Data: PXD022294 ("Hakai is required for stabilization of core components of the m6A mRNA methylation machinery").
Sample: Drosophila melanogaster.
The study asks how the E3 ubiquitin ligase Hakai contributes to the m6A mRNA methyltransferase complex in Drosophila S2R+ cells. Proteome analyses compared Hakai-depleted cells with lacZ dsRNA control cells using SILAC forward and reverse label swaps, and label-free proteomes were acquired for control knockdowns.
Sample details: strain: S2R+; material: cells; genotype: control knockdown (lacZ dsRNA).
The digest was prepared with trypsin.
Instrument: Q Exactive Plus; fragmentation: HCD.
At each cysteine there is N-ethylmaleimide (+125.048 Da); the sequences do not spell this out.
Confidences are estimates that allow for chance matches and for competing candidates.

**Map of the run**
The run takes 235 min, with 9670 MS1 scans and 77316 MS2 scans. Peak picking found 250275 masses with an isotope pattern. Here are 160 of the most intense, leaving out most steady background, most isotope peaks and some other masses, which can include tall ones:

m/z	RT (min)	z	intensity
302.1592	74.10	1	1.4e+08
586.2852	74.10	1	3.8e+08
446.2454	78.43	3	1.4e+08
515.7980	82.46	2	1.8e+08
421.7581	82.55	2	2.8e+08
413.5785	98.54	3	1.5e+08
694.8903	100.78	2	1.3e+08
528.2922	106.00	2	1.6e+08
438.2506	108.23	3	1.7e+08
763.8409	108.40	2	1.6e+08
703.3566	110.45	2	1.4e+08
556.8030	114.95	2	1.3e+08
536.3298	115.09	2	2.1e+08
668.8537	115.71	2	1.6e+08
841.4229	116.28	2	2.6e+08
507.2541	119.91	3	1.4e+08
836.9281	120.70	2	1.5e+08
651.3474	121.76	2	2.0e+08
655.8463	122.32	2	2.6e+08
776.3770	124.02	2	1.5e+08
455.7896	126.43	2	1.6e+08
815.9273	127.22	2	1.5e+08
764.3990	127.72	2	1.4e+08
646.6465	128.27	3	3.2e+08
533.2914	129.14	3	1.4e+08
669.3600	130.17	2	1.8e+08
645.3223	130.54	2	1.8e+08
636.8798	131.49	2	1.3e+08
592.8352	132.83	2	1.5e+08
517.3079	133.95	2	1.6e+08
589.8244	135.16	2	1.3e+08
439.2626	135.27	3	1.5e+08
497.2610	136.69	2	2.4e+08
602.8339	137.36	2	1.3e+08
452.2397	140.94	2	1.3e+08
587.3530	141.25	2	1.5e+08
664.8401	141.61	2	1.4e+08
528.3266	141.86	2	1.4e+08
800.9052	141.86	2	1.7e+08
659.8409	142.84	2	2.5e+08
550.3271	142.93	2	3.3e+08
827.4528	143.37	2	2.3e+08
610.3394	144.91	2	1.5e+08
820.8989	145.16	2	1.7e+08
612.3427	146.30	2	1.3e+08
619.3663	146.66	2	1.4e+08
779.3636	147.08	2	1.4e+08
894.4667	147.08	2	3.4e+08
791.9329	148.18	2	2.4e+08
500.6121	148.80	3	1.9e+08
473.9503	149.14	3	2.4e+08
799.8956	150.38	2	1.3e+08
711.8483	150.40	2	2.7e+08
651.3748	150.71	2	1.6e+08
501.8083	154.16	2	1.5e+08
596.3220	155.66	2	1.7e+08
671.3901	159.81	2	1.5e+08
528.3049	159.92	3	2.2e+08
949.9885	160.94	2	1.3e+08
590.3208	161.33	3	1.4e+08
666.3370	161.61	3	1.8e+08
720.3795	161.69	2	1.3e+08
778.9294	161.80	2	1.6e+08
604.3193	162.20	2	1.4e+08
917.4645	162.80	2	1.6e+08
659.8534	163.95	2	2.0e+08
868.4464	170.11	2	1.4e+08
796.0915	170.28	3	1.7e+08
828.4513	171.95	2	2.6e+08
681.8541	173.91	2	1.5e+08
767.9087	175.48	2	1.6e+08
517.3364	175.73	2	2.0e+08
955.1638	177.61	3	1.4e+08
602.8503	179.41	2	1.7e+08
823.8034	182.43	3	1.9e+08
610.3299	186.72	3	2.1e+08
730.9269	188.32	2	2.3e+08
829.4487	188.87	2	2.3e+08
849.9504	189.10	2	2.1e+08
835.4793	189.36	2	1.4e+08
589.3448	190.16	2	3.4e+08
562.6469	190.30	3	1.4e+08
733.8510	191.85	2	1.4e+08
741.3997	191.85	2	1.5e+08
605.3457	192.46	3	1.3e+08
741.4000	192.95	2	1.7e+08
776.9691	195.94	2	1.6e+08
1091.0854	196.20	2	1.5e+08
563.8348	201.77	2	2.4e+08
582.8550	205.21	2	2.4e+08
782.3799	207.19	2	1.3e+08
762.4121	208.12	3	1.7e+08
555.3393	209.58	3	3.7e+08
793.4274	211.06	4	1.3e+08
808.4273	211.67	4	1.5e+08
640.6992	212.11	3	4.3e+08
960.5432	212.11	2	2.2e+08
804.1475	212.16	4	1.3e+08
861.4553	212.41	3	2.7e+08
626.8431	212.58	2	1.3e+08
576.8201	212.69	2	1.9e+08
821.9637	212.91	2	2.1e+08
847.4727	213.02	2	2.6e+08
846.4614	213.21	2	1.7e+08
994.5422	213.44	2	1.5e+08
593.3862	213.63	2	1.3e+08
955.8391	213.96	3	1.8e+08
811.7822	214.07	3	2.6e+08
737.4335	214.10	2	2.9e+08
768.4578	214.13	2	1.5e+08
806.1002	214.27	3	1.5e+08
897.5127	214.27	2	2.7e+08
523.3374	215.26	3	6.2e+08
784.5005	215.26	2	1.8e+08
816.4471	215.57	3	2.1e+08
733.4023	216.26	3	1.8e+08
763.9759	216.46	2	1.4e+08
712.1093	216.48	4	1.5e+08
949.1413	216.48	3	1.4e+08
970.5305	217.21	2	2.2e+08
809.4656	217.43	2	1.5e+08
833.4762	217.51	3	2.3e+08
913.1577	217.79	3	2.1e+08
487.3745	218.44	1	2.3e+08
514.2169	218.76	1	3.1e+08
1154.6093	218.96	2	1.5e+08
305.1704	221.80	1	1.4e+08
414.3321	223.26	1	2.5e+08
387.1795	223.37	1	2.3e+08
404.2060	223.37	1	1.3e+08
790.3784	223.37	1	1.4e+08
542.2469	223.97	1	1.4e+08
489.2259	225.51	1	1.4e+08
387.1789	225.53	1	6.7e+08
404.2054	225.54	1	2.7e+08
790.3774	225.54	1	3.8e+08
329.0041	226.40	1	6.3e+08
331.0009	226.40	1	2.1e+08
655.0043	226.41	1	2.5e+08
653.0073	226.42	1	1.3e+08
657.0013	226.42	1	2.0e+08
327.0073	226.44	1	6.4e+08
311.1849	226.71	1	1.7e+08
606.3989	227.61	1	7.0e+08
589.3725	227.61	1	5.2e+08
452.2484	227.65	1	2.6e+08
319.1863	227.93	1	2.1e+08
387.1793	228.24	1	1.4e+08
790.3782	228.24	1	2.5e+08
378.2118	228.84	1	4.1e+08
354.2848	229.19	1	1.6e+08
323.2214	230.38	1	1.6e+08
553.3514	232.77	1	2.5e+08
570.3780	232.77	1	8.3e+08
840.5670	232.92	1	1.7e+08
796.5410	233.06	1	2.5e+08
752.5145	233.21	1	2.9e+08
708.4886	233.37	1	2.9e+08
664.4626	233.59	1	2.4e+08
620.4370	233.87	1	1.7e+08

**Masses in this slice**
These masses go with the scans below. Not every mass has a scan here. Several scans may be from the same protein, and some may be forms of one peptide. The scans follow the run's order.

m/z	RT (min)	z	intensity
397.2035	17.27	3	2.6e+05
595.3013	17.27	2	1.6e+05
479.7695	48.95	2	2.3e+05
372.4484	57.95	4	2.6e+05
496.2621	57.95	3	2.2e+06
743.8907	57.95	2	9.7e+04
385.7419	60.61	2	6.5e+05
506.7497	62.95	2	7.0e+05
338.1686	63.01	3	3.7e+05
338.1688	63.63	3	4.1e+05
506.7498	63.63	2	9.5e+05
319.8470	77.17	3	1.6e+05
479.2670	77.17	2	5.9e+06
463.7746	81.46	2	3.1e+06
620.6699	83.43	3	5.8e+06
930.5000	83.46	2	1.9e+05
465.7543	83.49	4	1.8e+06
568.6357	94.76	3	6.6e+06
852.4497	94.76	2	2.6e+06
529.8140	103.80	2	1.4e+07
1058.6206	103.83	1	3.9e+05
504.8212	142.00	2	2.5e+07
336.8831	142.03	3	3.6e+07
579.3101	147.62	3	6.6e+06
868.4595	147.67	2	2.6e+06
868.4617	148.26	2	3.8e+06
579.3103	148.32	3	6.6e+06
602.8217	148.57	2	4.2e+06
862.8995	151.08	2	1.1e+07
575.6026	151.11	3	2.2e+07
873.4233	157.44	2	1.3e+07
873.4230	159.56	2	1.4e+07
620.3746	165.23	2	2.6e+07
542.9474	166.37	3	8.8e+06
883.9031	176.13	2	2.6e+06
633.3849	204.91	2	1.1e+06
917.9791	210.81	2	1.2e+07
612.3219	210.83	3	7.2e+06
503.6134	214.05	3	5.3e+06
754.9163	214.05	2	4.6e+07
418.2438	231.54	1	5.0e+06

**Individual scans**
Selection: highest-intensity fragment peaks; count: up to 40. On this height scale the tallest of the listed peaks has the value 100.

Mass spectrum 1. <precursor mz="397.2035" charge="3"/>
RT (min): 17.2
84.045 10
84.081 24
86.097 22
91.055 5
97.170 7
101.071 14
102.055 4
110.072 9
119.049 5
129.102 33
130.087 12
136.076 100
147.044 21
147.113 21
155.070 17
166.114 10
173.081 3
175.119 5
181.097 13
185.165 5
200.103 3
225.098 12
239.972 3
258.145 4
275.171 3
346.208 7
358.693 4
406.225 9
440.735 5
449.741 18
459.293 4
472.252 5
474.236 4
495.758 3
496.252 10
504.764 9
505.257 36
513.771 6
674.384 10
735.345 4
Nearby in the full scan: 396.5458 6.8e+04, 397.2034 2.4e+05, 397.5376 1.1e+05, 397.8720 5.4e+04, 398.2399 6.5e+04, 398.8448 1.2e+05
Best hit: YQSHSQLAQK (prob. 0.99)
From: LP02352p (Dmel\CG18596, Q9VD22)
Fragment ions: imm(Q-NH3) 84.045, imm(K-NH3) 84.081, imm(L/I) 86.097, imm(Q) 101.071, imm(H) 110.072, y1-H2O 129.102, y1-NH3 130.087, imm(Y) 136.076, y1 147.113, internal AQ 200.103, internal SH 225.098, y2-NH3 258.145, y2 275.171, y3 346.208, y7(2+) 406.225, y8-H2O(2+) 440.735, y8(2+) 449.741, y4 459.293, y9-H2O(2+) 504.764, y9-NH3(2+) 505.257, y9(2+) 513.771, y6 674.384

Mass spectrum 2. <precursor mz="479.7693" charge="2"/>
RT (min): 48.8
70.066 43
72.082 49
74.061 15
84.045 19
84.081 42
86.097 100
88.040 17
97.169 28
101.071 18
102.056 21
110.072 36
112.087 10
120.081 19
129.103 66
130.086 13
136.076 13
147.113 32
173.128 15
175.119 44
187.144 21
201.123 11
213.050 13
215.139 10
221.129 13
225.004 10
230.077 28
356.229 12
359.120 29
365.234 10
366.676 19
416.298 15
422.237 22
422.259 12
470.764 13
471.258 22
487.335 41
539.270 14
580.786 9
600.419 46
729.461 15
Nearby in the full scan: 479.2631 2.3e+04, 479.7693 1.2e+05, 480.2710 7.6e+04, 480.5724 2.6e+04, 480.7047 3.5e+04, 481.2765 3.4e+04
Best hit: DNELALKR (prob. 0.99)
From: LP02352p (Dmel\CG18596, Q9VD22)
Fragment ions: imm(E-H2O) 84.045, imm(K-NH3) 84.081, imm(L/I) 86.097, a1 88.040, imm(E) 102.056, imm(R-NH3) 112.087, y1 175.119, b2-NH3 213.050, b2 230.077, y6-H2O(2+) 356.229, b3 359.120, y6(2+) 365.234, y3 416.298, y7(2+) 422.259, precursor-H2O(2+) 470.764, precursor-NH3(2+) 471.258, y4 487.335, y5 600.419, y6 729.461

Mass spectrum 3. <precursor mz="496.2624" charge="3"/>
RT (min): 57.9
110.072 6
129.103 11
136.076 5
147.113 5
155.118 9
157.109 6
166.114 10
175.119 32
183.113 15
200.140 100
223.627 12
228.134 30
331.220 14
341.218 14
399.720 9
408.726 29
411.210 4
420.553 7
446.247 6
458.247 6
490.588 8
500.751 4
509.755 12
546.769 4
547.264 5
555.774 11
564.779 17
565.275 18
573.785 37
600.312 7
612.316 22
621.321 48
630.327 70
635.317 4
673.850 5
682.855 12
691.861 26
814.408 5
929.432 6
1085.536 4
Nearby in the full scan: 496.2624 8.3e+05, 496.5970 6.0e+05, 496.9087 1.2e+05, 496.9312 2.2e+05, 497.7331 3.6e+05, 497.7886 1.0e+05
Best hit: NLLQSDVRDDRR (prob. 0.99)
From: LP02352p (Dmel\CG18596, Q9VD22)
Fragment ions: y1-H2O 157.109, y2(2+) 166.114, y1 175.119, a2 200.140, y3(2+) 223.627, b2 228.134, y2 331.220, b3 341.218, y6-H2O(2+) 399.720, y6(2+) 408.726, y10(3+) 420.553, y3 446.247, y11(3+) 458.247, precursor-NH3(3+) 490.588, y8-H2O(2+) 500.751, y8(2+) 509.755, y9-H2O(2+) 564.779, y9-NH3(2+) 565.275, y9(2+) 573.785, y10-H2O(2+) 621.321, y10(2+) 630.327

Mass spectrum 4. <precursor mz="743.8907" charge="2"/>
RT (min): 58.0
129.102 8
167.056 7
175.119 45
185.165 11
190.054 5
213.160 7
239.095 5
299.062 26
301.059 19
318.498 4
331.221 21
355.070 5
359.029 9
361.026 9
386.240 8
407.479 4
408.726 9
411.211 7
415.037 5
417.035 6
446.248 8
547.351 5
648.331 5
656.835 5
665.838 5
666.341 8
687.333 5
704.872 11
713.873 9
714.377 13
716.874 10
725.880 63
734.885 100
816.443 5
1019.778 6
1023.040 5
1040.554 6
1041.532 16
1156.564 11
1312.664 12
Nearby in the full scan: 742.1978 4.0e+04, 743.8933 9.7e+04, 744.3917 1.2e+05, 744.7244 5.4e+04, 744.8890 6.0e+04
Same neutral mass as scan 3, in a different charge state and at about the same time. Shared peaks include that scan's y1, y2, y3 and y6(2+).
Best hit: NLLQSDVRDDRR (prob. 0.90)
From: LP02352p (Dmel\CG18596, Q9VD22)
Fragment ions: y1 175.119, y2 331.221, y6(2+) 408.726, y3 446.248, b11(2+) 656.835, precursor-H2O(2+) 734.885, y6 816.443, b9 1041.532, b10 1156.564, b11 1312.664

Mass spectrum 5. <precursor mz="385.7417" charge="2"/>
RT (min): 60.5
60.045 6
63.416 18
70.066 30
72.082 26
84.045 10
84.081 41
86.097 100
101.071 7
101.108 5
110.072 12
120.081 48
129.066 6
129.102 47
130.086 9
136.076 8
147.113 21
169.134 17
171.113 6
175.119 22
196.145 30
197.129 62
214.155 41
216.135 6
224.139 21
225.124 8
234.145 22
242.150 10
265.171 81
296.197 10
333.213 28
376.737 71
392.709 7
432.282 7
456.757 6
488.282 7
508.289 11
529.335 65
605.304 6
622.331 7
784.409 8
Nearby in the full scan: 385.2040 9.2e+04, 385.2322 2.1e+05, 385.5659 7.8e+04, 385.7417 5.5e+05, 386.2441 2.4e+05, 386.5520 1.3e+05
Best hit: QLPVVSK (prob. 0.99)
From: LP02352p (Dmel\CG18596, Q9VD22)
Fragment ions: imm(S) 60.045, imm(P) 70.066, imm(V) 72.082, imm(Q-NH3) 84.045, imm(K-NH3) 84.081, imm(L/I) 86.097, a1 101.071, imm(K) 101.108, y1-H2O 129.102, y1-NH3 130.086, y1 147.113, internal PV-CO 169.134, internal PV 197.129, a2 214.155, y2-H2O 216.135, b2-H2O 224.139, b2-NH3 225.124, y2 234.145, b2 242.150, y5(2+) 265.171, internal PVV 296.197, y3 333.213, precursor-H2O(2+) 376.737, y4 432.282, y5 529.335

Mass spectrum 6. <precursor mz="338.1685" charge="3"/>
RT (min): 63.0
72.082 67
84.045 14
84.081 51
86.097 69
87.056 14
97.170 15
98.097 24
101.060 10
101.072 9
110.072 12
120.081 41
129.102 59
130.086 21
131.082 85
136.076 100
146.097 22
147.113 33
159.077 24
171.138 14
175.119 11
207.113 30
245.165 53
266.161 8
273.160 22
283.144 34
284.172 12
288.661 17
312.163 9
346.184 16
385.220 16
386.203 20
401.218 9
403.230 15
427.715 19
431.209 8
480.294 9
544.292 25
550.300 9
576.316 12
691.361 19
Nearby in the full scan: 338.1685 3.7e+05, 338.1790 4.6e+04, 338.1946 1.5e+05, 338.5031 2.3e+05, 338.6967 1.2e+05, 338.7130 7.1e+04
Best hit: SAYFLM(ox)HK (prob. 0.99)
From: LP02352p (Dmel\CG18596, Q9VD22)
Fragment ions: imm(K-NH3) 84.081, imm(L/I) 86.097, imm(H) 110.072, imm(F) 120.081, y1-H2O 129.102, y1-NH3 130.086, a2 131.082, imm(Y) 136.076, y1 147.113, b2 159.077, y2-H2O 266.161, y2 284.172, y5(2+) 346.184, y6(2+) 427.715, y3 431.209, y4-CH4SO 480.294, y4 544.292, y5 691.361

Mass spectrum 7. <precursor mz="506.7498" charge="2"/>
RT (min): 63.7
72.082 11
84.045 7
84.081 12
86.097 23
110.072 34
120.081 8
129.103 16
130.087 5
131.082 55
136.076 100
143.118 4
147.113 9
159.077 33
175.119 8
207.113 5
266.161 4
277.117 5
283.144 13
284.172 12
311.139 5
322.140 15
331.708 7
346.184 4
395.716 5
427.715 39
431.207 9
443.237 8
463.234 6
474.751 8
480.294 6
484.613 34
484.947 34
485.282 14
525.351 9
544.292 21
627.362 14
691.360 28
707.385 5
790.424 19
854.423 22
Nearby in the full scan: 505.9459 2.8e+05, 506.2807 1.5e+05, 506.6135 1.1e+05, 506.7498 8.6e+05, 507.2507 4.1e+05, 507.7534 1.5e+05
The same neutral mass as scan 6, in a different charge state. The peaks in common include scan 6's b2, y1, y2, y3, y4, y5, y5(2+) and y6(2+).
Best hit: SAYFLM(ox)HK (prob. 0.99)
From: LP02352p (Dmel\CG18596, Q9VD22)
Fragment ions: imm(K-NH3) 84.081, imm(L/I) 86.097, imm(H) 110.072, imm(F) 120.081, y1-H2O 129.103, y1-NH3 130.087, a2 131.082, imm(Y) 136.076, y1 147.113, b2 159.077, y2-H2O 266.161, internal YF-CO 283.144, y2 284.172, internal YF 311.139, b3 322.140, y5(2+) 346.184, y6-CH4SO(2+) 395.716, y6(2+) 427.715, y3 431.207, y7(2+) 463.234, precursor-CH4SO(2+) 474.751, y4-CH4SO 480.294, y4 544.292, y5-CH4SO 627.362, y5 691.360, y6-CH4SO 790.424, y6 854.423

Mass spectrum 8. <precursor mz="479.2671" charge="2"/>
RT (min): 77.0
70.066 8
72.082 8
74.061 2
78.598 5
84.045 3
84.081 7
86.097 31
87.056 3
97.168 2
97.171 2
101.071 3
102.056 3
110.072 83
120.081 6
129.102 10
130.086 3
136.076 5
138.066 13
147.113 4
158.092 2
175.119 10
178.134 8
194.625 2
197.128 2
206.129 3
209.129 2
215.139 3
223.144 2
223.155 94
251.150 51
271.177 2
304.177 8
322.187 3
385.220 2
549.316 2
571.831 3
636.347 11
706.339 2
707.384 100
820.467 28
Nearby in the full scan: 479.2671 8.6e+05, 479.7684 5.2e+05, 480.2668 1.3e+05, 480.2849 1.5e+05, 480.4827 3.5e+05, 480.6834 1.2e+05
Best hit: HIASFNIR (prob. 0.99)
From: LP02352p (Dmel\CG18596, Q9VD22)
Fragment ions: imm(L/I) 86.097, imm(N) 87.056, imm(H) 110.072, imm(F) 120.081, y1-NH3 158.092, y1 175.119, a2 223.155, b2 251.150, y2-NH3 271.177, b3-H2O 304.177, b3 322.187, y3-NH3 385.220, y4 549.316, y5 636.347, y6 707.384, y7 820.467

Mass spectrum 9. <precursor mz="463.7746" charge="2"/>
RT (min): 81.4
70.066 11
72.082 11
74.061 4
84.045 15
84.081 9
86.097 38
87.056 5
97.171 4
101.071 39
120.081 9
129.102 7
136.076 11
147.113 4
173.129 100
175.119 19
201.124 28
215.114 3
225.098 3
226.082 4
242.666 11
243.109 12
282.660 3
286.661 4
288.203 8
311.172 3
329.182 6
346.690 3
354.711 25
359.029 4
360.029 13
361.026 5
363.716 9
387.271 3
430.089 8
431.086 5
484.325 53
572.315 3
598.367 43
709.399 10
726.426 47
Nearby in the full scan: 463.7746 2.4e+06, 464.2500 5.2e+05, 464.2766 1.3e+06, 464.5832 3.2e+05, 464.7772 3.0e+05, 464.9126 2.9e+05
Best hit: SLQNPVLR (prob. 0.99)
From: LP02352p (Dmel\CG18596, Q9VD22)
Fragment ions: imm(P) 70.066, imm(V) 72.082, imm(Q-NH3) 84.045, imm(L/I) 86.097, imm(N) 87.056, imm(Q) 101.071, a2 173.129, y1 175.119, b2 201.124, internal QN-CO 215.114, y4(2+) 242.666, internal QN 243.109, y2 288.203, b3-H2O 311.172, b3 329.182, y6(2+) 363.716, y3 387.271, y4 484.325, y5 598.367, y6-NH3 709.399, y6 726.426

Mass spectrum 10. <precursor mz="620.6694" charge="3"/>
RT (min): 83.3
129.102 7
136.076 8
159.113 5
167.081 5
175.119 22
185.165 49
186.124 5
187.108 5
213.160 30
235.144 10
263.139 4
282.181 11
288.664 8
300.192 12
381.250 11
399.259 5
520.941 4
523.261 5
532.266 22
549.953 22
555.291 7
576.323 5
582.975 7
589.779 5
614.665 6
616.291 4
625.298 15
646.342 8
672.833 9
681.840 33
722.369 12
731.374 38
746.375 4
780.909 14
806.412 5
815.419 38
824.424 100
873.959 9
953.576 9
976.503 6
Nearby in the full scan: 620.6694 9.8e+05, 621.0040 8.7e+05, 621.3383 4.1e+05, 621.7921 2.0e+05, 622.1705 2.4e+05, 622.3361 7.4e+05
Best hit: LVSVVIADSREDSASRR (prob. 0.99)
From: LP02352p (Dmel\CG18596, Q9VD22)
Fragment ions: internal VS-CO 159.113, y1 175.119, a2 185.165, internal VS 187.108, b2 213.160, b3-H2O 282.181, y5(2+) 288.664, b3 300.192, b4-H2O 381.250, b4 399.259, y14(3+) 520.941, y9-H2O(2+) 523.261, y9(2+) 532.266, y15(3+) 549.953, y5 576.323, y16(3+) 582.975, y10(2+) 589.779, precursor-H2O(3+) 614.665, y11-H2O(2+) 616.291, y11(2+) 625.298, y12-H2O(2+) 672.833, y12(2+) 681.840, y13-H2O(2+) 722.369, y13(2+) 731.374, y14(2+) 780.909, y15-H2O(2+) 815.419, y15(2+) 824.424, y16(2+) 873.959

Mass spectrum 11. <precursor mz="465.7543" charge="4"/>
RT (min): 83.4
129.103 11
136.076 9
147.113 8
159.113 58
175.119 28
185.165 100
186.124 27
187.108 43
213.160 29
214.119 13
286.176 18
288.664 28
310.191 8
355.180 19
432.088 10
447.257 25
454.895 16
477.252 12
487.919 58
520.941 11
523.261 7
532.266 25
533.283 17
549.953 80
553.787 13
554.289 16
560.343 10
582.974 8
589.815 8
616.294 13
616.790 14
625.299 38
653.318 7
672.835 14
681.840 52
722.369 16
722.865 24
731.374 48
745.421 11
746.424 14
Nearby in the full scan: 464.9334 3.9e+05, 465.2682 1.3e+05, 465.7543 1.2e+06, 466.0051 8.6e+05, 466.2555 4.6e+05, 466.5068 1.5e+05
The same neutral mass as scan 10, at another charge and at about the same time. The peaks in common include scan 10's y5(2+), y9(2+), y11(2+), y12(2+), y13(2+), y14(3+), y15(3+) and y16(3+).
Best hit: LVSVVIADSREDSASRR (prob. 0.99)
From: LP02352p (Dmel\CG18596, Q9VD22)
Fragment ions: internal VS-CO 159.113, y1 175.119, a2 185.165, internal VS 187.108, b2 213.160, internal VSV 286.176, y5(2+) 288.664, y9(3+) 355.180, y12(3+) 454.895, y13(3+) 487.919, y14(3+) 520.941, y9-H2O(2+) 523.261, y9(2+) 532.266, y15(3+) 549.953, y16(3+) 582.974, y11-H2O(2+) 616.294, y11-NH3(2+) 616.790, y11(2+) 625.299, y12-H2O(2+) 672.835, y12(2+) 681.840, y13-H2O(2+) 722.369, y13-NH3(2+) 722.865, y13(2+) 731.374

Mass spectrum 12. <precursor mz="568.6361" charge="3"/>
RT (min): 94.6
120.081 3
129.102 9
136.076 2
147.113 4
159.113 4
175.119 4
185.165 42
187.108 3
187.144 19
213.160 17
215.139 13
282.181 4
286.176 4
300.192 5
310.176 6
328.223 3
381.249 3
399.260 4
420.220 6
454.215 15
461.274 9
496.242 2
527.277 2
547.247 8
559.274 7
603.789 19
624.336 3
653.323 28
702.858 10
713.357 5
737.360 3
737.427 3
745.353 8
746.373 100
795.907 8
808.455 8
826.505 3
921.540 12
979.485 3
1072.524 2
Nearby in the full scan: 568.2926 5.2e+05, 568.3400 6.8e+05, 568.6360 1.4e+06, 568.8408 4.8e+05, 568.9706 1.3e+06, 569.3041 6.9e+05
Against scan 10, this peptide measures about 156.10 Da lighter. Shared peaks include that scan's b2, b3, b4 and y1. Moved by the same mass, divided by the ion's charge: that scan's y5 to 420.220 (y4 here), y9(2+) to 454.215 (y8(2+) here), y11(2+) to 547.247 (y10(2+) here), y12(2+) to 603.789 (y11(2+) here), y13(2+) to 653.323 (y12(2+) here).
Best hit: LVSVVIADSREDSASR (prob. 0.99)
From: LP02352p (Dmel\CG18596, Q9VD22)
Fragment ions: internal VS-CO 159.113, y1 175.119, a2 185.165, internal VS 187.108, b2 213.160, b3-H2O 282.181, internal VSV 286.176, b3 300.192, b4-H2O 381.249, b4 399.260, y4 420.220, y8(2+) 454.215, y10(2+) 547.247, y11(2+) 603.789, y12(2+) 653.323, y13(2+) 702.858, y14(2+) 746.373, y15(2+) 795.907
Likely interfering peptide: TLLALKGEYK/2 at m/z 568.34, with y1 147.113, b2 215.139, y2 310.176, b3 328.223, y4 496.242, y5 624.336, y7 808.455, b8 826.505, y8 921.540

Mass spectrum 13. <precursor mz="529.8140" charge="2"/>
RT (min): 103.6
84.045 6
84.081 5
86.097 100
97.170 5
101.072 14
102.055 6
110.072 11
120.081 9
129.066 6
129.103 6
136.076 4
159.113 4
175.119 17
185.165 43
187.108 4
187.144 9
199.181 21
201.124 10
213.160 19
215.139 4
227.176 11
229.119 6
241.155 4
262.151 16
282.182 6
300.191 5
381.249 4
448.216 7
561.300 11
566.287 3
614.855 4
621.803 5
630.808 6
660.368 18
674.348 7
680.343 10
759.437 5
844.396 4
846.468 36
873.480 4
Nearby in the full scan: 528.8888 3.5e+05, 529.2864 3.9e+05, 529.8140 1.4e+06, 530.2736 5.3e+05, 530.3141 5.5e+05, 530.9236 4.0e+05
Against scan 12, the neutral mass is about 645.27 Da lighter. Shared peaks include scan 12's b2, b3 and y1.
Best hit: LVSVVIADSR (prob. 0.99)
From: LP02352p (Dmel\CG18596, Q9VD22)
Fragment ions: imm(L/I) 86.097, internal VS-CO 159.113, y1 175.119, a2 185.165, internal VS 187.108, b2 213.160, y2 262.151, b3-H2O 282.182, b3 300.191, b4-H2O 381.249, y4 448.216, y5 561.300, y6 660.368, y7 759.437, y8 846.468

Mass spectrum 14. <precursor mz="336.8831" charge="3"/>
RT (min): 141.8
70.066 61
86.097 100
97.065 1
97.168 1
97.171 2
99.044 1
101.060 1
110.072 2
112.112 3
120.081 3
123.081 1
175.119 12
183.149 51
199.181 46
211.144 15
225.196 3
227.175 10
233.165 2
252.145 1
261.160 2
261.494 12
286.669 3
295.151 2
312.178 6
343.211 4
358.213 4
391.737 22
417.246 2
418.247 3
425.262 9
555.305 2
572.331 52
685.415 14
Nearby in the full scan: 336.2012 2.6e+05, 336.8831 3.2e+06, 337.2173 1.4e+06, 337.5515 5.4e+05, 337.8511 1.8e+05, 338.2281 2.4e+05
Best hit: LLPIFLHR (prob. 0.99)
From: LP02352p (Dmel\CG18596, Q9VD22)
Fragment ions: imm(P) 70.066, imm(L/I) 86.097, imm(H) 110.072, imm(F) 120.081, y1 175.119, internal LP-CO 183.149, a2 199.181, internal LP 211.144, b2 227.175, internal IF-CO 233.165, internal IF 261.160, y6(3+) 261.494, y4(2+) 286.669, y2-NH3 295.151, y2 312.178, y5(2+) 343.211, internal PIF 358.213, y6(2+) 391.737, y3 425.262, y4-NH3 555.305, y4 572.331, y5 685.415

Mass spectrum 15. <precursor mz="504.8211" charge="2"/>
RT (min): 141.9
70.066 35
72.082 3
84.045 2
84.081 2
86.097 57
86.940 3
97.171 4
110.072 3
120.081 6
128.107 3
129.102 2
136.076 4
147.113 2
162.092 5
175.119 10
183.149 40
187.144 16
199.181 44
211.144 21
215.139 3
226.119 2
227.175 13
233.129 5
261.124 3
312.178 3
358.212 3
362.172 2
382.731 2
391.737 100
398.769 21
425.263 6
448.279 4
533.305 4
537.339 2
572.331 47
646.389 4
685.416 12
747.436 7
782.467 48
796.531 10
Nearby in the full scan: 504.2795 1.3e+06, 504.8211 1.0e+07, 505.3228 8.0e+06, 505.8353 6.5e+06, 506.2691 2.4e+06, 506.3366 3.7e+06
The same neutral mass as scan 14, at another charge and at about the same time. Shared peaks include that scan's b2, y1, y2, y3, y4, y5 and y6(2+).
Best hit: LLPIFLHR (prob. 0.99)
From: LP02352p (Dmel\CG18596, Q9VD22)
Fragment ions: imm(P) 70.066, imm(L/I) 86.097, imm(H) 110.072, imm(F) 120.081, y1 175.119, internal LP-CO 183.149, a2 199.181, internal LP 211.144, b2 227.175, y2 312.178, internal PIF 358.212, y6(2+) 391.737, y3 425.263, y7(2+) 448.279, y4 572.331, y5 685.416, y6 782.467

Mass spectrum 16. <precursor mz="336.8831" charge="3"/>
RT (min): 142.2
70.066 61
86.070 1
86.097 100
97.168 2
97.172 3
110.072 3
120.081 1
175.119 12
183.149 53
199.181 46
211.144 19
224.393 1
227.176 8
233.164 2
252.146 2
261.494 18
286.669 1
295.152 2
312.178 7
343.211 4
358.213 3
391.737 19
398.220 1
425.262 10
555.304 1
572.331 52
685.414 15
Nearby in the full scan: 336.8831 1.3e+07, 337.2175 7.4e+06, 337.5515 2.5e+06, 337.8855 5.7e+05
The same precursor as scan 14 and at about the same time. Recurring here: that scan's y2, y3, y4, y4(2+), y5, y5(2+), y6(2+) and y6(3+).
Best hit: LLPIFLHR (prob. 0.99)
From: LP02352p (Dmel\CG18596, Q9VD22)
Fragment ions: imm(P) 70.066, imm(L/I) 86.097, imm(H) 110.072, imm(F) 120.081, y1 175.119, internal LP-CO 183.149, a2 199.181, internal LP 211.144, b2 227.176, y6(3+) 261.494, y4(2+) 286.669, y2-NH3 295.152, y2 312.178, y5(2+) 343.211, internal PIF 358.213, y6(2+) 391.737, internal FLH 398.220, y3 425.262, y4-NH3 555.304, y4 572.331, y5 685.414

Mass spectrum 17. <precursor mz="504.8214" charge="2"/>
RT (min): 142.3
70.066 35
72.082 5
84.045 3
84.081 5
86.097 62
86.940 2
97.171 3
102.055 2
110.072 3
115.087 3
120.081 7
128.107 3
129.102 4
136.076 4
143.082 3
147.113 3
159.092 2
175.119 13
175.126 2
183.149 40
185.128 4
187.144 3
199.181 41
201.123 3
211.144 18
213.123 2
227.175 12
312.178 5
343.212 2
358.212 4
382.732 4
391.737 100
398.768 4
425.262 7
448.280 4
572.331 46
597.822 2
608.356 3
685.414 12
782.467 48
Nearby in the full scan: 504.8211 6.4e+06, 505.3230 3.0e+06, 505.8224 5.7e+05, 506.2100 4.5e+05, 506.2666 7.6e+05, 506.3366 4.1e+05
The same precursor as scan 15 and at about the same time. Recurring here: that scan's y1, y2, y3, y4, y5, y6, y6(2+) and y7(2+).
Best hit: LLPIFLHR (prob. 0.99)
From: LP02352p (Dmel\CG18596, Q9VD22)
Fragment ions: imm(P) 70.066, imm(L/I) 86.097, imm(H) 110.072, imm(F) 120.081, y1 175.119, internal LP-CO 183.149, a2 199.181, internal LP 211.144, b2 227.175, y2 312.178, y5(2+) 343.212, internal PIF 358.212, y6(2+) 391.737, y3 425.262, y7(2+) 448.280, y4 572.331, internal PIFLH 608.356, y5 685.414, y6 782.467

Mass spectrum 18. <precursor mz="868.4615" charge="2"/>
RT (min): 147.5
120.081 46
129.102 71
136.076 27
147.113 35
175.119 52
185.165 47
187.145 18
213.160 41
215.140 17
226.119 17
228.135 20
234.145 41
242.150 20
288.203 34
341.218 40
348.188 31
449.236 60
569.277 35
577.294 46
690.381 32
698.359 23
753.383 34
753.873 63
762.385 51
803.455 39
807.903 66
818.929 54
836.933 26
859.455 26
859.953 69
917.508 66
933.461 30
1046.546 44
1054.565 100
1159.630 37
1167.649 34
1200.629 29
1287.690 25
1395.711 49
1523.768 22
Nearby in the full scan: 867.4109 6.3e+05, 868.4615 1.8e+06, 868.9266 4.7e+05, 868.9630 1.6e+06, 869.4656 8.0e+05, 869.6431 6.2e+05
Best hit: VLQCIHNLLQTNSK (prob. 0.99)
From: LP02352p (Dmel\CG18596, Q9VD22)
Fragment ions: y1-H2O 129.102, y1 147.113, a2 185.165, b2 213.160, internal NL 228.135, y2 234.145, internal LQ 242.150, b3 341.218, y3 348.188, y4 449.236, b4 569.277, y5 577.294, y6 690.381, y11(2+) 698.359, y12-H2O(2+) 753.383, y12-NH3(2+) 753.873, y12(2+) 762.385, y13(2+) 818.929, precursor-H2O(2+) 859.455, precursor-NH3(2+) 859.953, y8 917.508, b7 933.461, b8 1046.546, y9 1054.565, b9 1159.630, y10 1167.649, b10 1287.690, y11 1395.711, y12 1523.768

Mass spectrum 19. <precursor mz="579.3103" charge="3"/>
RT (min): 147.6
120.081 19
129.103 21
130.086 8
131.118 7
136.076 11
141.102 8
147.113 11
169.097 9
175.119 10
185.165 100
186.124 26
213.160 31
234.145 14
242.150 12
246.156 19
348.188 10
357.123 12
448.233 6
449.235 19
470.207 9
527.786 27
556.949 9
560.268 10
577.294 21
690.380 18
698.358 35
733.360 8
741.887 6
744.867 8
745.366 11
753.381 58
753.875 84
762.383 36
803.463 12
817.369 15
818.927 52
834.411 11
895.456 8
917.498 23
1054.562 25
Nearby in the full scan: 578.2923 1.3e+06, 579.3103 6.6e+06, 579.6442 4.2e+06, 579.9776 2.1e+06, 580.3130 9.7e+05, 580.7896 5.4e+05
The same neutral mass as scan 18, at another charge and at about the same time. The peaks in common include that scan's y4, y5, y6, y8, y9, y11(2+), y12(2+) and y13(2+).
Best hit: VLQCIHNLLQTNSK (prob. 0.99)
From: LP02352p (Dmel\CG18596, Q9VD22)
Fragment ions: y1-H2O 129.103, y1-NH3 130.086, y1 147.113, a2 185.165, b2 213.160, y2 234.145, internal LQ 242.150, y3 348.188, internal QC 357.123, y4 449.235, internal LQC 470.207, y9(2+) 527.786, y5-NH3 560.268, y5 577.294, y6 690.380, y11(2+) 698.358, y12-H2O(2+) 753.381, y12-NH3(2+) 753.875, y12(2+) 762.383, y7 803.463, y13(2+) 818.927, y8 917.498, y9 1054.562

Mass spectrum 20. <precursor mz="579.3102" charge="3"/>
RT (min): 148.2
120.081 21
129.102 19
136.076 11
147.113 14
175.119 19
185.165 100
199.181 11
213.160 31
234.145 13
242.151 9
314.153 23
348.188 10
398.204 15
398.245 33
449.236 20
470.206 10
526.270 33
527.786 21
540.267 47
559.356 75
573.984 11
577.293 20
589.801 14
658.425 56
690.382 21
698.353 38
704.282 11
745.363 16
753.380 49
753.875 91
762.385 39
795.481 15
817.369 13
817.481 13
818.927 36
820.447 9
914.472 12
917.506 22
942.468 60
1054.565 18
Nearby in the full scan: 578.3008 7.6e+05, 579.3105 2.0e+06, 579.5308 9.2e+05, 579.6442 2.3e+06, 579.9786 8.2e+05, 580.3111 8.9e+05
Same precursor as scan 19. The peaks in common include scan 19's y5, y6, y8, y9, y9(2+), y11(2+), y12(2+) and y13(2+).
Best hit: VLQCIHNLLQTNSK (prob. 0.99)
From: LP02352p (Dmel\CG18596, Q9VD22)
Fragment ions: y1-H2O 129.102, y1 147.113, a2 185.165, b2 213.160, y2 234.145, internal LQ 242.151, y3 348.188, y4 449.236, internal LQC 470.206, y9(2+) 527.786, y5 577.293, y6 690.382, y11(2+) 698.353, y12-H2O(2+) 753.380, y12-NH3(2+) 753.875, y12(2+) 762.385, y13(2+) 818.927, y8 917.506, y9 1054.565

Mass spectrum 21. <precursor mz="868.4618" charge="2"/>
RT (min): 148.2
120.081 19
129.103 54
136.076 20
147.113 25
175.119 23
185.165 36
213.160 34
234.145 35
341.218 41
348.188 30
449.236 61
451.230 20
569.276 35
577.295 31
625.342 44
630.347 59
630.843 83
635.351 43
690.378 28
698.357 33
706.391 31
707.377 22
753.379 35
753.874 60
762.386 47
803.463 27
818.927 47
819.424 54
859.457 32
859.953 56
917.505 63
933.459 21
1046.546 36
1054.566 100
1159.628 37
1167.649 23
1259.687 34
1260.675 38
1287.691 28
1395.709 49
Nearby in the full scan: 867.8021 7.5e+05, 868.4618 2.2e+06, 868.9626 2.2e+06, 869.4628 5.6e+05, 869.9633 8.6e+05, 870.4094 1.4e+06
The same neutral mass as scan 19, in a different charge state. Shared peaks include scan 19's y5, y6, y7, y8, y9, y11(2+), y12(2+) and y13(2+).
Best hit: VLQCIHNLLQTNSK (prob. 0.99)
From: LP02352p (Dmel\CG18596, Q9VD22)
Fragment ions: y1-H2O 129.103, y1 147.113, a2 185.165, b2 213.160, y2 234.145, b3 341.218, y3 348.188, y4 449.236, b4 569.276, y5 577.295, y6 690.378, y11(2+) 698.357, y12-H2O(2+) 753.379, y12-NH3(2+) 753.874, y12(2+) 762.386, y7 803.463, y13(2+) 818.927, b6 819.424, precursor-H2O(2+) 859.457, precursor-NH3(2+) 859.953, y8 917.505, b7 933.459, b8 1046.546, y9 1054.566, b9 1159.628, y10 1167.649, a10 1259.687, b10 1287.691, y11 1395.709

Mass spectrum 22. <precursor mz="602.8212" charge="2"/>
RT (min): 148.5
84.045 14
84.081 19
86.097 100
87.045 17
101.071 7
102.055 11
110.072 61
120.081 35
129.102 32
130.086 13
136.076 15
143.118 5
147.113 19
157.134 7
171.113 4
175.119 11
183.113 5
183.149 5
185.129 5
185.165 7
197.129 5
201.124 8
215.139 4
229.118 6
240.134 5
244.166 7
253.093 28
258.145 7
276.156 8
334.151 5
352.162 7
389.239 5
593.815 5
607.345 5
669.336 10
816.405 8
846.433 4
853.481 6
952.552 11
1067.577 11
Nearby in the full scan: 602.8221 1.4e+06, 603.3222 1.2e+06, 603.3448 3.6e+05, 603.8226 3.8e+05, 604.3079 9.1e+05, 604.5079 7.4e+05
Best hit: HDVFVAFLEK (prob. 0.99)
From: LP02352p (Dmel\CG18596, Q9VD22)
Fragment ions: imm(E-H2O) 84.045, imm(K-NH3) 84.081, imm(L/I) 86.097, imm(E) 102.055, imm(H) 110.072, imm(F) 120.081, y1-H2O 129.102, y1-NH3 130.086, internal VA-CO 143.118, y1 147.113, internal VA 171.113, b2 253.093, y2-H2O 258.145, y2 276.156, b3-H2O 334.151, b3 352.162, y3 389.239, precursor-H2O(2+) 593.815, y5 607.345, b6 669.336, b7 816.405, y7 853.481, y8 952.552, y9 1067.577

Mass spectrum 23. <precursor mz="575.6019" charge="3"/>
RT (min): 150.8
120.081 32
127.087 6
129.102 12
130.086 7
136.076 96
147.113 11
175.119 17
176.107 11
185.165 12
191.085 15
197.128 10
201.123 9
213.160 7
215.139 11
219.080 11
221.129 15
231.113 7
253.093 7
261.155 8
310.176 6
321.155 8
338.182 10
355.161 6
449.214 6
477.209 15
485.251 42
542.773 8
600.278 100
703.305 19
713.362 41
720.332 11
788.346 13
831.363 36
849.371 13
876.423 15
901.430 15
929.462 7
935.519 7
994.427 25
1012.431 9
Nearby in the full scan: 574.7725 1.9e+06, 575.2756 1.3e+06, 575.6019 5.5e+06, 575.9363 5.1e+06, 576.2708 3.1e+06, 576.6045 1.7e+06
Best hit: ELDHPEQYLDFYR (prob. 0.99)
From: LP02352p (Dmel\CG18596, Q9VD22)
Fragment ions: imm(F) 120.081, imm(Y) 136.076, y1 175.119, a2 215.139, internal DH 253.093, y2-NH3 321.155, y2 338.182, internal PEQ 355.161, b4-H2O 477.209, y3 485.251, y4 600.278, b6-H2O 703.305, y5 713.362, b7-H2O 831.363, b7 849.371, y6 876.423, b8-H2O 994.427, b8 1012.431

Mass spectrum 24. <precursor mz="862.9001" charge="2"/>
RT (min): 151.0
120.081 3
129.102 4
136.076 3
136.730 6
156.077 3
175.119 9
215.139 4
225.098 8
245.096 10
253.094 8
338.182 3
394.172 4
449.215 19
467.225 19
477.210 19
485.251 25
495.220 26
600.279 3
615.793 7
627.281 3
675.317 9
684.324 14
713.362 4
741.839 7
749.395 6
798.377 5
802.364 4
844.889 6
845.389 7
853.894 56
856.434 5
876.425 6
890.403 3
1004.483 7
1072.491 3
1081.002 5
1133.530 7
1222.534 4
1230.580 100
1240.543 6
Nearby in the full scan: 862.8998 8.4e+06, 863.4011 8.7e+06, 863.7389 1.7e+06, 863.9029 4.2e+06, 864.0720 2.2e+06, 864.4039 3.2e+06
The same neutral mass as scan 23, at another charge and at about the same time. Recurring here: that scan's y1, y2, y3, y4, y5 and y6.
Best hit: ELDHPEQYLDFYR (prob. 0.99)
From: LP02352p (Dmel\CG18596, Q9VD22)
Fragment ions: imm(F) 120.081, imm(Y) 136.076, y1 175.119, a2 215.139, internal DH-CO 225.098, internal DH 253.094, y2 338.182, a4 467.225, b4-H2O 477.210, y3 485.251, b4 495.220, y4 600.279, y9(2+) 615.793, y10-H2O(2+) 675.317, y10(2+) 684.324, y5 713.362, y11(2+) 741.839, y12(2+) 798.377, precursor-H2O(2+) 853.894, y6 876.425, y7 1004.483, y8 1133.530, b10-H2O 1222.534, y9 1230.580, b10 1240.543

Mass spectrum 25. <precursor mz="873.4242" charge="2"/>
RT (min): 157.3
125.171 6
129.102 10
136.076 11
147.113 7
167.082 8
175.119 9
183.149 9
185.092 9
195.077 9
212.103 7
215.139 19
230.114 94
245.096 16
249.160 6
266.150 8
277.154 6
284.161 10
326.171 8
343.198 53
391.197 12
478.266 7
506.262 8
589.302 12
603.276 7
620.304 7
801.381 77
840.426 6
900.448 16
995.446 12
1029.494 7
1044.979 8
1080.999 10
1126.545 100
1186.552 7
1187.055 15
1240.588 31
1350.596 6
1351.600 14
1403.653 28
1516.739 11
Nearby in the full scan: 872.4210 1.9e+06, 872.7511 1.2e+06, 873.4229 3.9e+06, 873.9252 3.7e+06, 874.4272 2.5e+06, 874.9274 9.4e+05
Best hit: TQLYNPEVPDCLTK (prob. 0.99)
From: LP02352p (Dmel\CG18596, Q9VD22)
Fragment ions: y1-H2O 129.102, imm(Y) 136.076, y1 147.113, b2-H2O 212.103, internal LT 215.139, b2 230.114, internal LY-CO 249.160, internal LY 277.154, b3-NH3 326.171, b3 343.198, internal LYN 391.197, a4 478.266, b4 506.262, y4 589.302, b5-NH3 603.276, b5 620.304, y6 801.381, y7 900.448, y8 1029.494, y9 1126.545, y10 1240.588, y11 1403.653, y12 1516.739

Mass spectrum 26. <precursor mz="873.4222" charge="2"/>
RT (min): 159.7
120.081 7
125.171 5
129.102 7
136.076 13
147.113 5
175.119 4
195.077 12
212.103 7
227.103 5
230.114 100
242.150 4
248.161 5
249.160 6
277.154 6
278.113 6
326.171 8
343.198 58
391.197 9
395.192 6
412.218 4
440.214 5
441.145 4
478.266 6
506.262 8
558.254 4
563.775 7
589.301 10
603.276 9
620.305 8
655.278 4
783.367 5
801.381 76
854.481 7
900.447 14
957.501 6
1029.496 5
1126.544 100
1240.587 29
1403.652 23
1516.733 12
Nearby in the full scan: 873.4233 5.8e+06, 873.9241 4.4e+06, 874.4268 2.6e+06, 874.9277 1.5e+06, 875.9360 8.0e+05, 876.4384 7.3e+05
The same precursor as scan 25, but 2 min later. Shared peaks include that scan's y4, y6, y7, y8, y9, y10, y11 and y12.
Best hit: TQLYNPEVPDCLTK (prob. 0.99)
From: LP02352p (Dmel\CG18596, Q9VD22)
Fragment ions: y1-H2O 129.102, imm(Y) 136.076, y1 147.113, b2-H2O 212.103, internal PE 227.103, b2 230.114, internal QL 242.150, y2 248.161, internal LY-CO 249.160, internal LY 277.154, internal YN 278.113, b3-NH3 326.171, b3 343.198, internal LYN 391.197, internal NPEV 440.214, internal PDC 441.145, a4 478.266, b4 506.262, y9(2+) 563.775, y4 589.301, b5-NH3 603.276, b5 620.305, internal PDCLT 655.278, y6-H2O 783.367, y6 801.381, y7 900.447, y8 1029.496, y9 1126.544, y10 1240.587, y11 1403.652, y12 1516.733

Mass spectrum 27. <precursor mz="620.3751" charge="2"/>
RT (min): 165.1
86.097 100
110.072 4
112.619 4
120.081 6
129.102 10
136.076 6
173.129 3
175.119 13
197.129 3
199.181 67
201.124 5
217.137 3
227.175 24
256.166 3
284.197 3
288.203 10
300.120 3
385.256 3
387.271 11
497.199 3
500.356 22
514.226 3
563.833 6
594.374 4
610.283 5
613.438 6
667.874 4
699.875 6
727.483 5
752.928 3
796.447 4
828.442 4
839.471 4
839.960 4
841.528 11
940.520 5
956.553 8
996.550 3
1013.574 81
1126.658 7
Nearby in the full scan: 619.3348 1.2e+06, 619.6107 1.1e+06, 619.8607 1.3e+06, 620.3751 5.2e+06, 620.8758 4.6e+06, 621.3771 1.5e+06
Best hit: LLGDNNILVLR (prob. 0.99)
From: LP02352p (Dmel\CG18596, Q9VD22)
Fragment ions: imm(L/I) 86.097, y1 175.119, a2 199.181, b2 227.175, b3 284.197, y2 288.203, y3 387.271, y4 500.356, y10(2+) 563.833, b6-NH3 610.283, y5 613.438, y6 727.483, y7 841.528, y8 956.553, y9-NH3 996.550, y9 1013.574, y10 1126.658

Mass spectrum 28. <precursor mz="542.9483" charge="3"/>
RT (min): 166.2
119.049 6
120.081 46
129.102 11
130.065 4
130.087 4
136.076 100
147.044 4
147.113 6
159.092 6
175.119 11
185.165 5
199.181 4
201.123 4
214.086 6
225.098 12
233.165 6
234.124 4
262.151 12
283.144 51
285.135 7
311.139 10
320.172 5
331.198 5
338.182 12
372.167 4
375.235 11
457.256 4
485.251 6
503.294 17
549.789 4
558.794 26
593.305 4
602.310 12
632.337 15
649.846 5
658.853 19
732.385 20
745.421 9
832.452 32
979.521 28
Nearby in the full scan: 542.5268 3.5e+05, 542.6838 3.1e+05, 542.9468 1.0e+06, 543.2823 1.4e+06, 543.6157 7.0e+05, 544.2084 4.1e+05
Best hit: YFLSHFSLEQISR (prob. 0.99)
From: LP02352p (Dmel\CG18596, Q9VD22)
Fragment ions: imm(F) 120.081, imm(Y) 136.076, y1 175.119, internal LS 201.123, internal SH 225.098, y2 262.151, a2 283.144, internal HF 285.135, b2 311.139, internal LSH-H2O 320.172, internal LSH 338.182, internal SHF 372.167, y3 375.235, internal FLSH 485.251, y4 503.294, y9-H2O(2+) 549.789, y9(2+) 558.794, y10-H2O(2+) 593.305, y10(2+) 602.310, y5 632.337, y11-H2O(2+) 649.846, y11(2+) 658.853, y12(2+) 732.385, y6 745.421, y7 832.452, y8 979.521

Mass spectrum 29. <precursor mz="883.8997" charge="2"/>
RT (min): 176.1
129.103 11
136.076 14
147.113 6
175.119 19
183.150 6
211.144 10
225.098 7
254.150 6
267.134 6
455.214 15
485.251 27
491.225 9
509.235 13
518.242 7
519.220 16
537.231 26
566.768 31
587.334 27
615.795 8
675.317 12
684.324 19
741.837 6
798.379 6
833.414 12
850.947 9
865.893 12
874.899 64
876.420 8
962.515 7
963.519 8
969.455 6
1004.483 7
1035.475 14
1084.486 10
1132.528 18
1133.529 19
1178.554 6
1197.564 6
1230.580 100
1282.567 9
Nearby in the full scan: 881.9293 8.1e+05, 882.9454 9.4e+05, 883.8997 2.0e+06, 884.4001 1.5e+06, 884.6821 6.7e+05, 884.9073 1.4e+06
Against scan 24, this peptide measures about 42.00 Da heavier. Shared peaks include scan 24's y6, y7, y8, y9, y9(2+), y10(2+), y11(2+) and y12(2+). Moved by the same mass: scan 24's b4 to 537.231, b10 to 1282.567.
Best hit: (ac)-ELDHPEQYLDFYR (prob. 0.80)
From: LP02352p (Dmel\CG18596, Q9VD22), if the peptide is right
Fragment ions: imm(Y) 136.076, y1 175.119, b2-H2O 267.134, y3 485.251, a4 509.235, b4-H2O 519.220, b4 537.231, y9(2+) 615.795, y10-H2O(2+) 675.317, y10(2+) 684.324, y11(2+) 741.837, y12(2+) 798.379, precursor-H2O(2+) 874.899, y6 876.420, y7 1004.483, y8 1133.529, y9 1230.580, b10 1282.567

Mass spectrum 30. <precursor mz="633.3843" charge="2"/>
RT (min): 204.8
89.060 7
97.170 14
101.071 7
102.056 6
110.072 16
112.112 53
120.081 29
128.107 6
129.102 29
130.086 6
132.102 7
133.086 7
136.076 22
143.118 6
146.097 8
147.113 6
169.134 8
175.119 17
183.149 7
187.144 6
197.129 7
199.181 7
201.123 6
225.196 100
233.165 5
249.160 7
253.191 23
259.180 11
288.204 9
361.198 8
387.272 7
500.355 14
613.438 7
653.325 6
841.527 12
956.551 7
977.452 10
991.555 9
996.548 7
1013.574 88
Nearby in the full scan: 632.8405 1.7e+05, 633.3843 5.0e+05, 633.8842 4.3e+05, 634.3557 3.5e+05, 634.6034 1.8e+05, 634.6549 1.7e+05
Against scan 27, this peptide measures about 26.02 Da heavier. Recurring here: that scan's y1, y2, y3, y4, y5, y7, y8 and y9. Moved by the same mass: scan 27's b2 to 253.191.
Best hit: (+26)-LLGDNNILVLR (prob. 0.80)
From: LP02352p (Dmel\CG18596, Q9VD22), if the peptide is right
Fragment ions: a1 112.112, y1 175.119, a2 225.196, b2 253.191, y2 288.204, y3 387.272, y4 500.355, y5 613.438, b6 653.325, y7 841.527, y8 956.551, y9-NH3 996.548, y9 1013.574

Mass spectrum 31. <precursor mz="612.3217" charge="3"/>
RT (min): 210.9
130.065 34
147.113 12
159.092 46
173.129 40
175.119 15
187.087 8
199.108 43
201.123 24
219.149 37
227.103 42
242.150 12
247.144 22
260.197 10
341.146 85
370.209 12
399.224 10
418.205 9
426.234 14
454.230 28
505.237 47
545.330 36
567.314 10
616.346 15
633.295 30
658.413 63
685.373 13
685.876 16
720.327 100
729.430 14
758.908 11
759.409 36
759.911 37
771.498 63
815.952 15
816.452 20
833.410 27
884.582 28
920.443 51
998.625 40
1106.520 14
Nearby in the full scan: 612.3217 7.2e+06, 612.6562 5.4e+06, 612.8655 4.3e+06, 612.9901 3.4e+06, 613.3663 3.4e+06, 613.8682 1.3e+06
Best hit: FVLQQLWSLSQSNER (prob. 0.99)
From: LP02352p (Dmel\CG18596, Q9VD22)
Fragment ions: imm(W) 159.092, y1 175.119, a2 219.149, b2 247.144, internal LQQ 370.209, y3 418.205, y4 505.237, b5 616.346, y5 633.295, y6 720.327, b6 729.430, y7 833.410, y8 920.443, y9 1106.520

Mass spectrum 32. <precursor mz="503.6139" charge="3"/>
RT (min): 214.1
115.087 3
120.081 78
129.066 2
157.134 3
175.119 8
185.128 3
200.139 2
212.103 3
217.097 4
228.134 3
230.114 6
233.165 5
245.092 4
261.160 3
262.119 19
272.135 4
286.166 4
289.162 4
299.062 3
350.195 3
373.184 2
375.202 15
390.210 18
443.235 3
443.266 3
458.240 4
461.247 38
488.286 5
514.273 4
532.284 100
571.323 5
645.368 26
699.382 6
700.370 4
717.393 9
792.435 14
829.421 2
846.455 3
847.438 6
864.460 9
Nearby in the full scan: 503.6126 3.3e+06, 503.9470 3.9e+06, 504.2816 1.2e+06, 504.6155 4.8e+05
Best hit: FNLLTQFLAATNR (prob. 0.99)
From: LP02352p (Dmel\CG18596, Q9VD22)
Fragment ions: imm(F) 120.081, internal LA-CO 157.134, y1 175.119, internal LA 185.128, internal NL-CO 200.139, internal TQ-H2O 212.103, internal NL 228.134, internal TQ 230.114, internal FL-CO 233.165, b2-NH3 245.092, internal FL 261.160, b2 262.119, y2-NH3 272.135, y2 289.162, y3-NH3 373.184, b3 375.202, y3 390.210, y4-H2O 443.235, y4 461.247, b4 488.286, y5-H2O 514.273, y5 532.284, b5-H2O 571.323, y6 645.368, b6-H2O 699.382, b6-NH3 700.370, b6 717.393, y7 792.435, b7-H2O 846.455, b7-NH3 847.438, b7 864.460

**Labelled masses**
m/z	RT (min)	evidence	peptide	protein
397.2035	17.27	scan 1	YQSHSQLAQK	LP02352p (Q9VD22)
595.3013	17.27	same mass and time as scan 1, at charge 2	YQSHSQLAQK	LP02352p (Q9VD22)
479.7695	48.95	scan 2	DNELALKR	LP02352p (Q9VD22)
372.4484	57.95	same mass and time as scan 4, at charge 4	NLLQSDVRDDRR	LP02352p (Q9VD22)
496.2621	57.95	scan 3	NLLQSDVRDDRR	LP02352p (Q9VD22)
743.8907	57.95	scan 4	NLLQSDVRDDRR	LP02352p (Q9VD22)
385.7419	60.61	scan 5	QLPVVSK	LP02352p (Q9VD22)
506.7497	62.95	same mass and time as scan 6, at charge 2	SAYFLM(ox)HK	LP02352p (Q9VD22)
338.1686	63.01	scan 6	SAYFLM(ox)HK	LP02352p (Q9VD22)
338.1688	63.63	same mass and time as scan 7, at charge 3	SAYFLM(ox)HK	LP02352p (Q9VD22)
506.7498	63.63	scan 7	SAYFLM(ox)HK	LP02352p (Q9VD22)
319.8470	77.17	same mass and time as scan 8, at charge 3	HIASFNIR	LP02352p (Q9VD22)
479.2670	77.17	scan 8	HIASFNIR	LP02352p (Q9VD22)
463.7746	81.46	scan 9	SLQNPVLR	LP02352p (Q9VD22)
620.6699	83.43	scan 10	LVSVVIADSREDSASRR	LP02352p (Q9VD22)
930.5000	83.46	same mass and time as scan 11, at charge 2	LVSVVIADSREDSASRR	LP02352p (Q9VD22)
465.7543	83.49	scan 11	LVSVVIADSREDSASRR	LP02352p (Q9VD22)
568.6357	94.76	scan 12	LVSVVIADSREDSASR	LP02352p (Q9VD22)
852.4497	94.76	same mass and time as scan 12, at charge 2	LVSVVIADSREDSASR	LP02352p (Q9VD22)
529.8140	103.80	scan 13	LVSVVIADSR	LP02352p (Q9VD22)
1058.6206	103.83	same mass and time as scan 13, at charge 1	LVSVVIADSR	LP02352p (Q9VD22)
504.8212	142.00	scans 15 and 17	LLPIFLHR	LP02352p (Q9VD22)
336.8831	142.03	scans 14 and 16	LLPIFLHR	LP02352p (Q9VD22)
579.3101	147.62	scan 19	VLQCIHNLLQTNSK	LP02352p (Q9VD22)
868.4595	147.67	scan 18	VLQCIHNLLQTNSK	LP02352p (Q9VD22)
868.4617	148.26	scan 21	VLQCIHNLLQTNSK	LP02352p (Q9VD22)
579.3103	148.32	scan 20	VLQCIHNLLQTNSK	LP02352p (Q9VD22)
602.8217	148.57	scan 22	HDVFVAFLEK	LP02352p (Q9VD22)
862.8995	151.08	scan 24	ELDHPEQYLDFYR	LP02352p (Q9VD22)
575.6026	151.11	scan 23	ELDHPEQYLDFYR	LP02352p (Q9VD22)
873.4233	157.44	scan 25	TQLYNPEVPDCLTK	LP02352p (Q9VD22)
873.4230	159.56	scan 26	TQLYNPEVPDCLTK	LP02352p (Q9VD22)
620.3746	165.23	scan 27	LLGDNNILVLR	LP02352p (Q9VD22)
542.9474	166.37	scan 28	YFLSHFSLEQISR	LP02352p (Q9VD22)
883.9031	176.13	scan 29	(ac)-ELDHPEQYLDFYR (uncertain)	LP02352p (Q9VD22), if the peptide is right
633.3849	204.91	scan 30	(+26)-LLGDNNILVLR (uncertain)	LP02352p (Q9VD22), if the peptide is right
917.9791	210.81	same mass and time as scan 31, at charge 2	FVLQQLWSLSQSNER	LP02352p (Q9VD22)
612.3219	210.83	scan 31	FVLQQLWSLSQSNER	LP02352p (Q9VD22)
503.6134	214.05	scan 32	FNLLTQFLAATNR	LP02352p (Q9VD22)
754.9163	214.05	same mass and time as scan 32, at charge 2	FNLLTQFLAATNR	LP02352p (Q9VD22)
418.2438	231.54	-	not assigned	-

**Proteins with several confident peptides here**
- Scans 1, 2, 3, 4, 5, 6, 7, 8, 9, 10, 11, 12, 13, 14, 15, 16, 17, 18, 19, 20, 21, 22, 23, 24, 25, 26, 27, 28, 31 and 32: 19 peptides of LP02352p (Dmel\CG18596, Q9VD22). These scans cover residues 50-71, 84-100, 124-138, 171-190, 259-269, 274-313, 353-359, 371-378, 415-424, 434-441, 453-462 and 476-496 of its 1136 residues. Scans 29 and 30 may belong here too.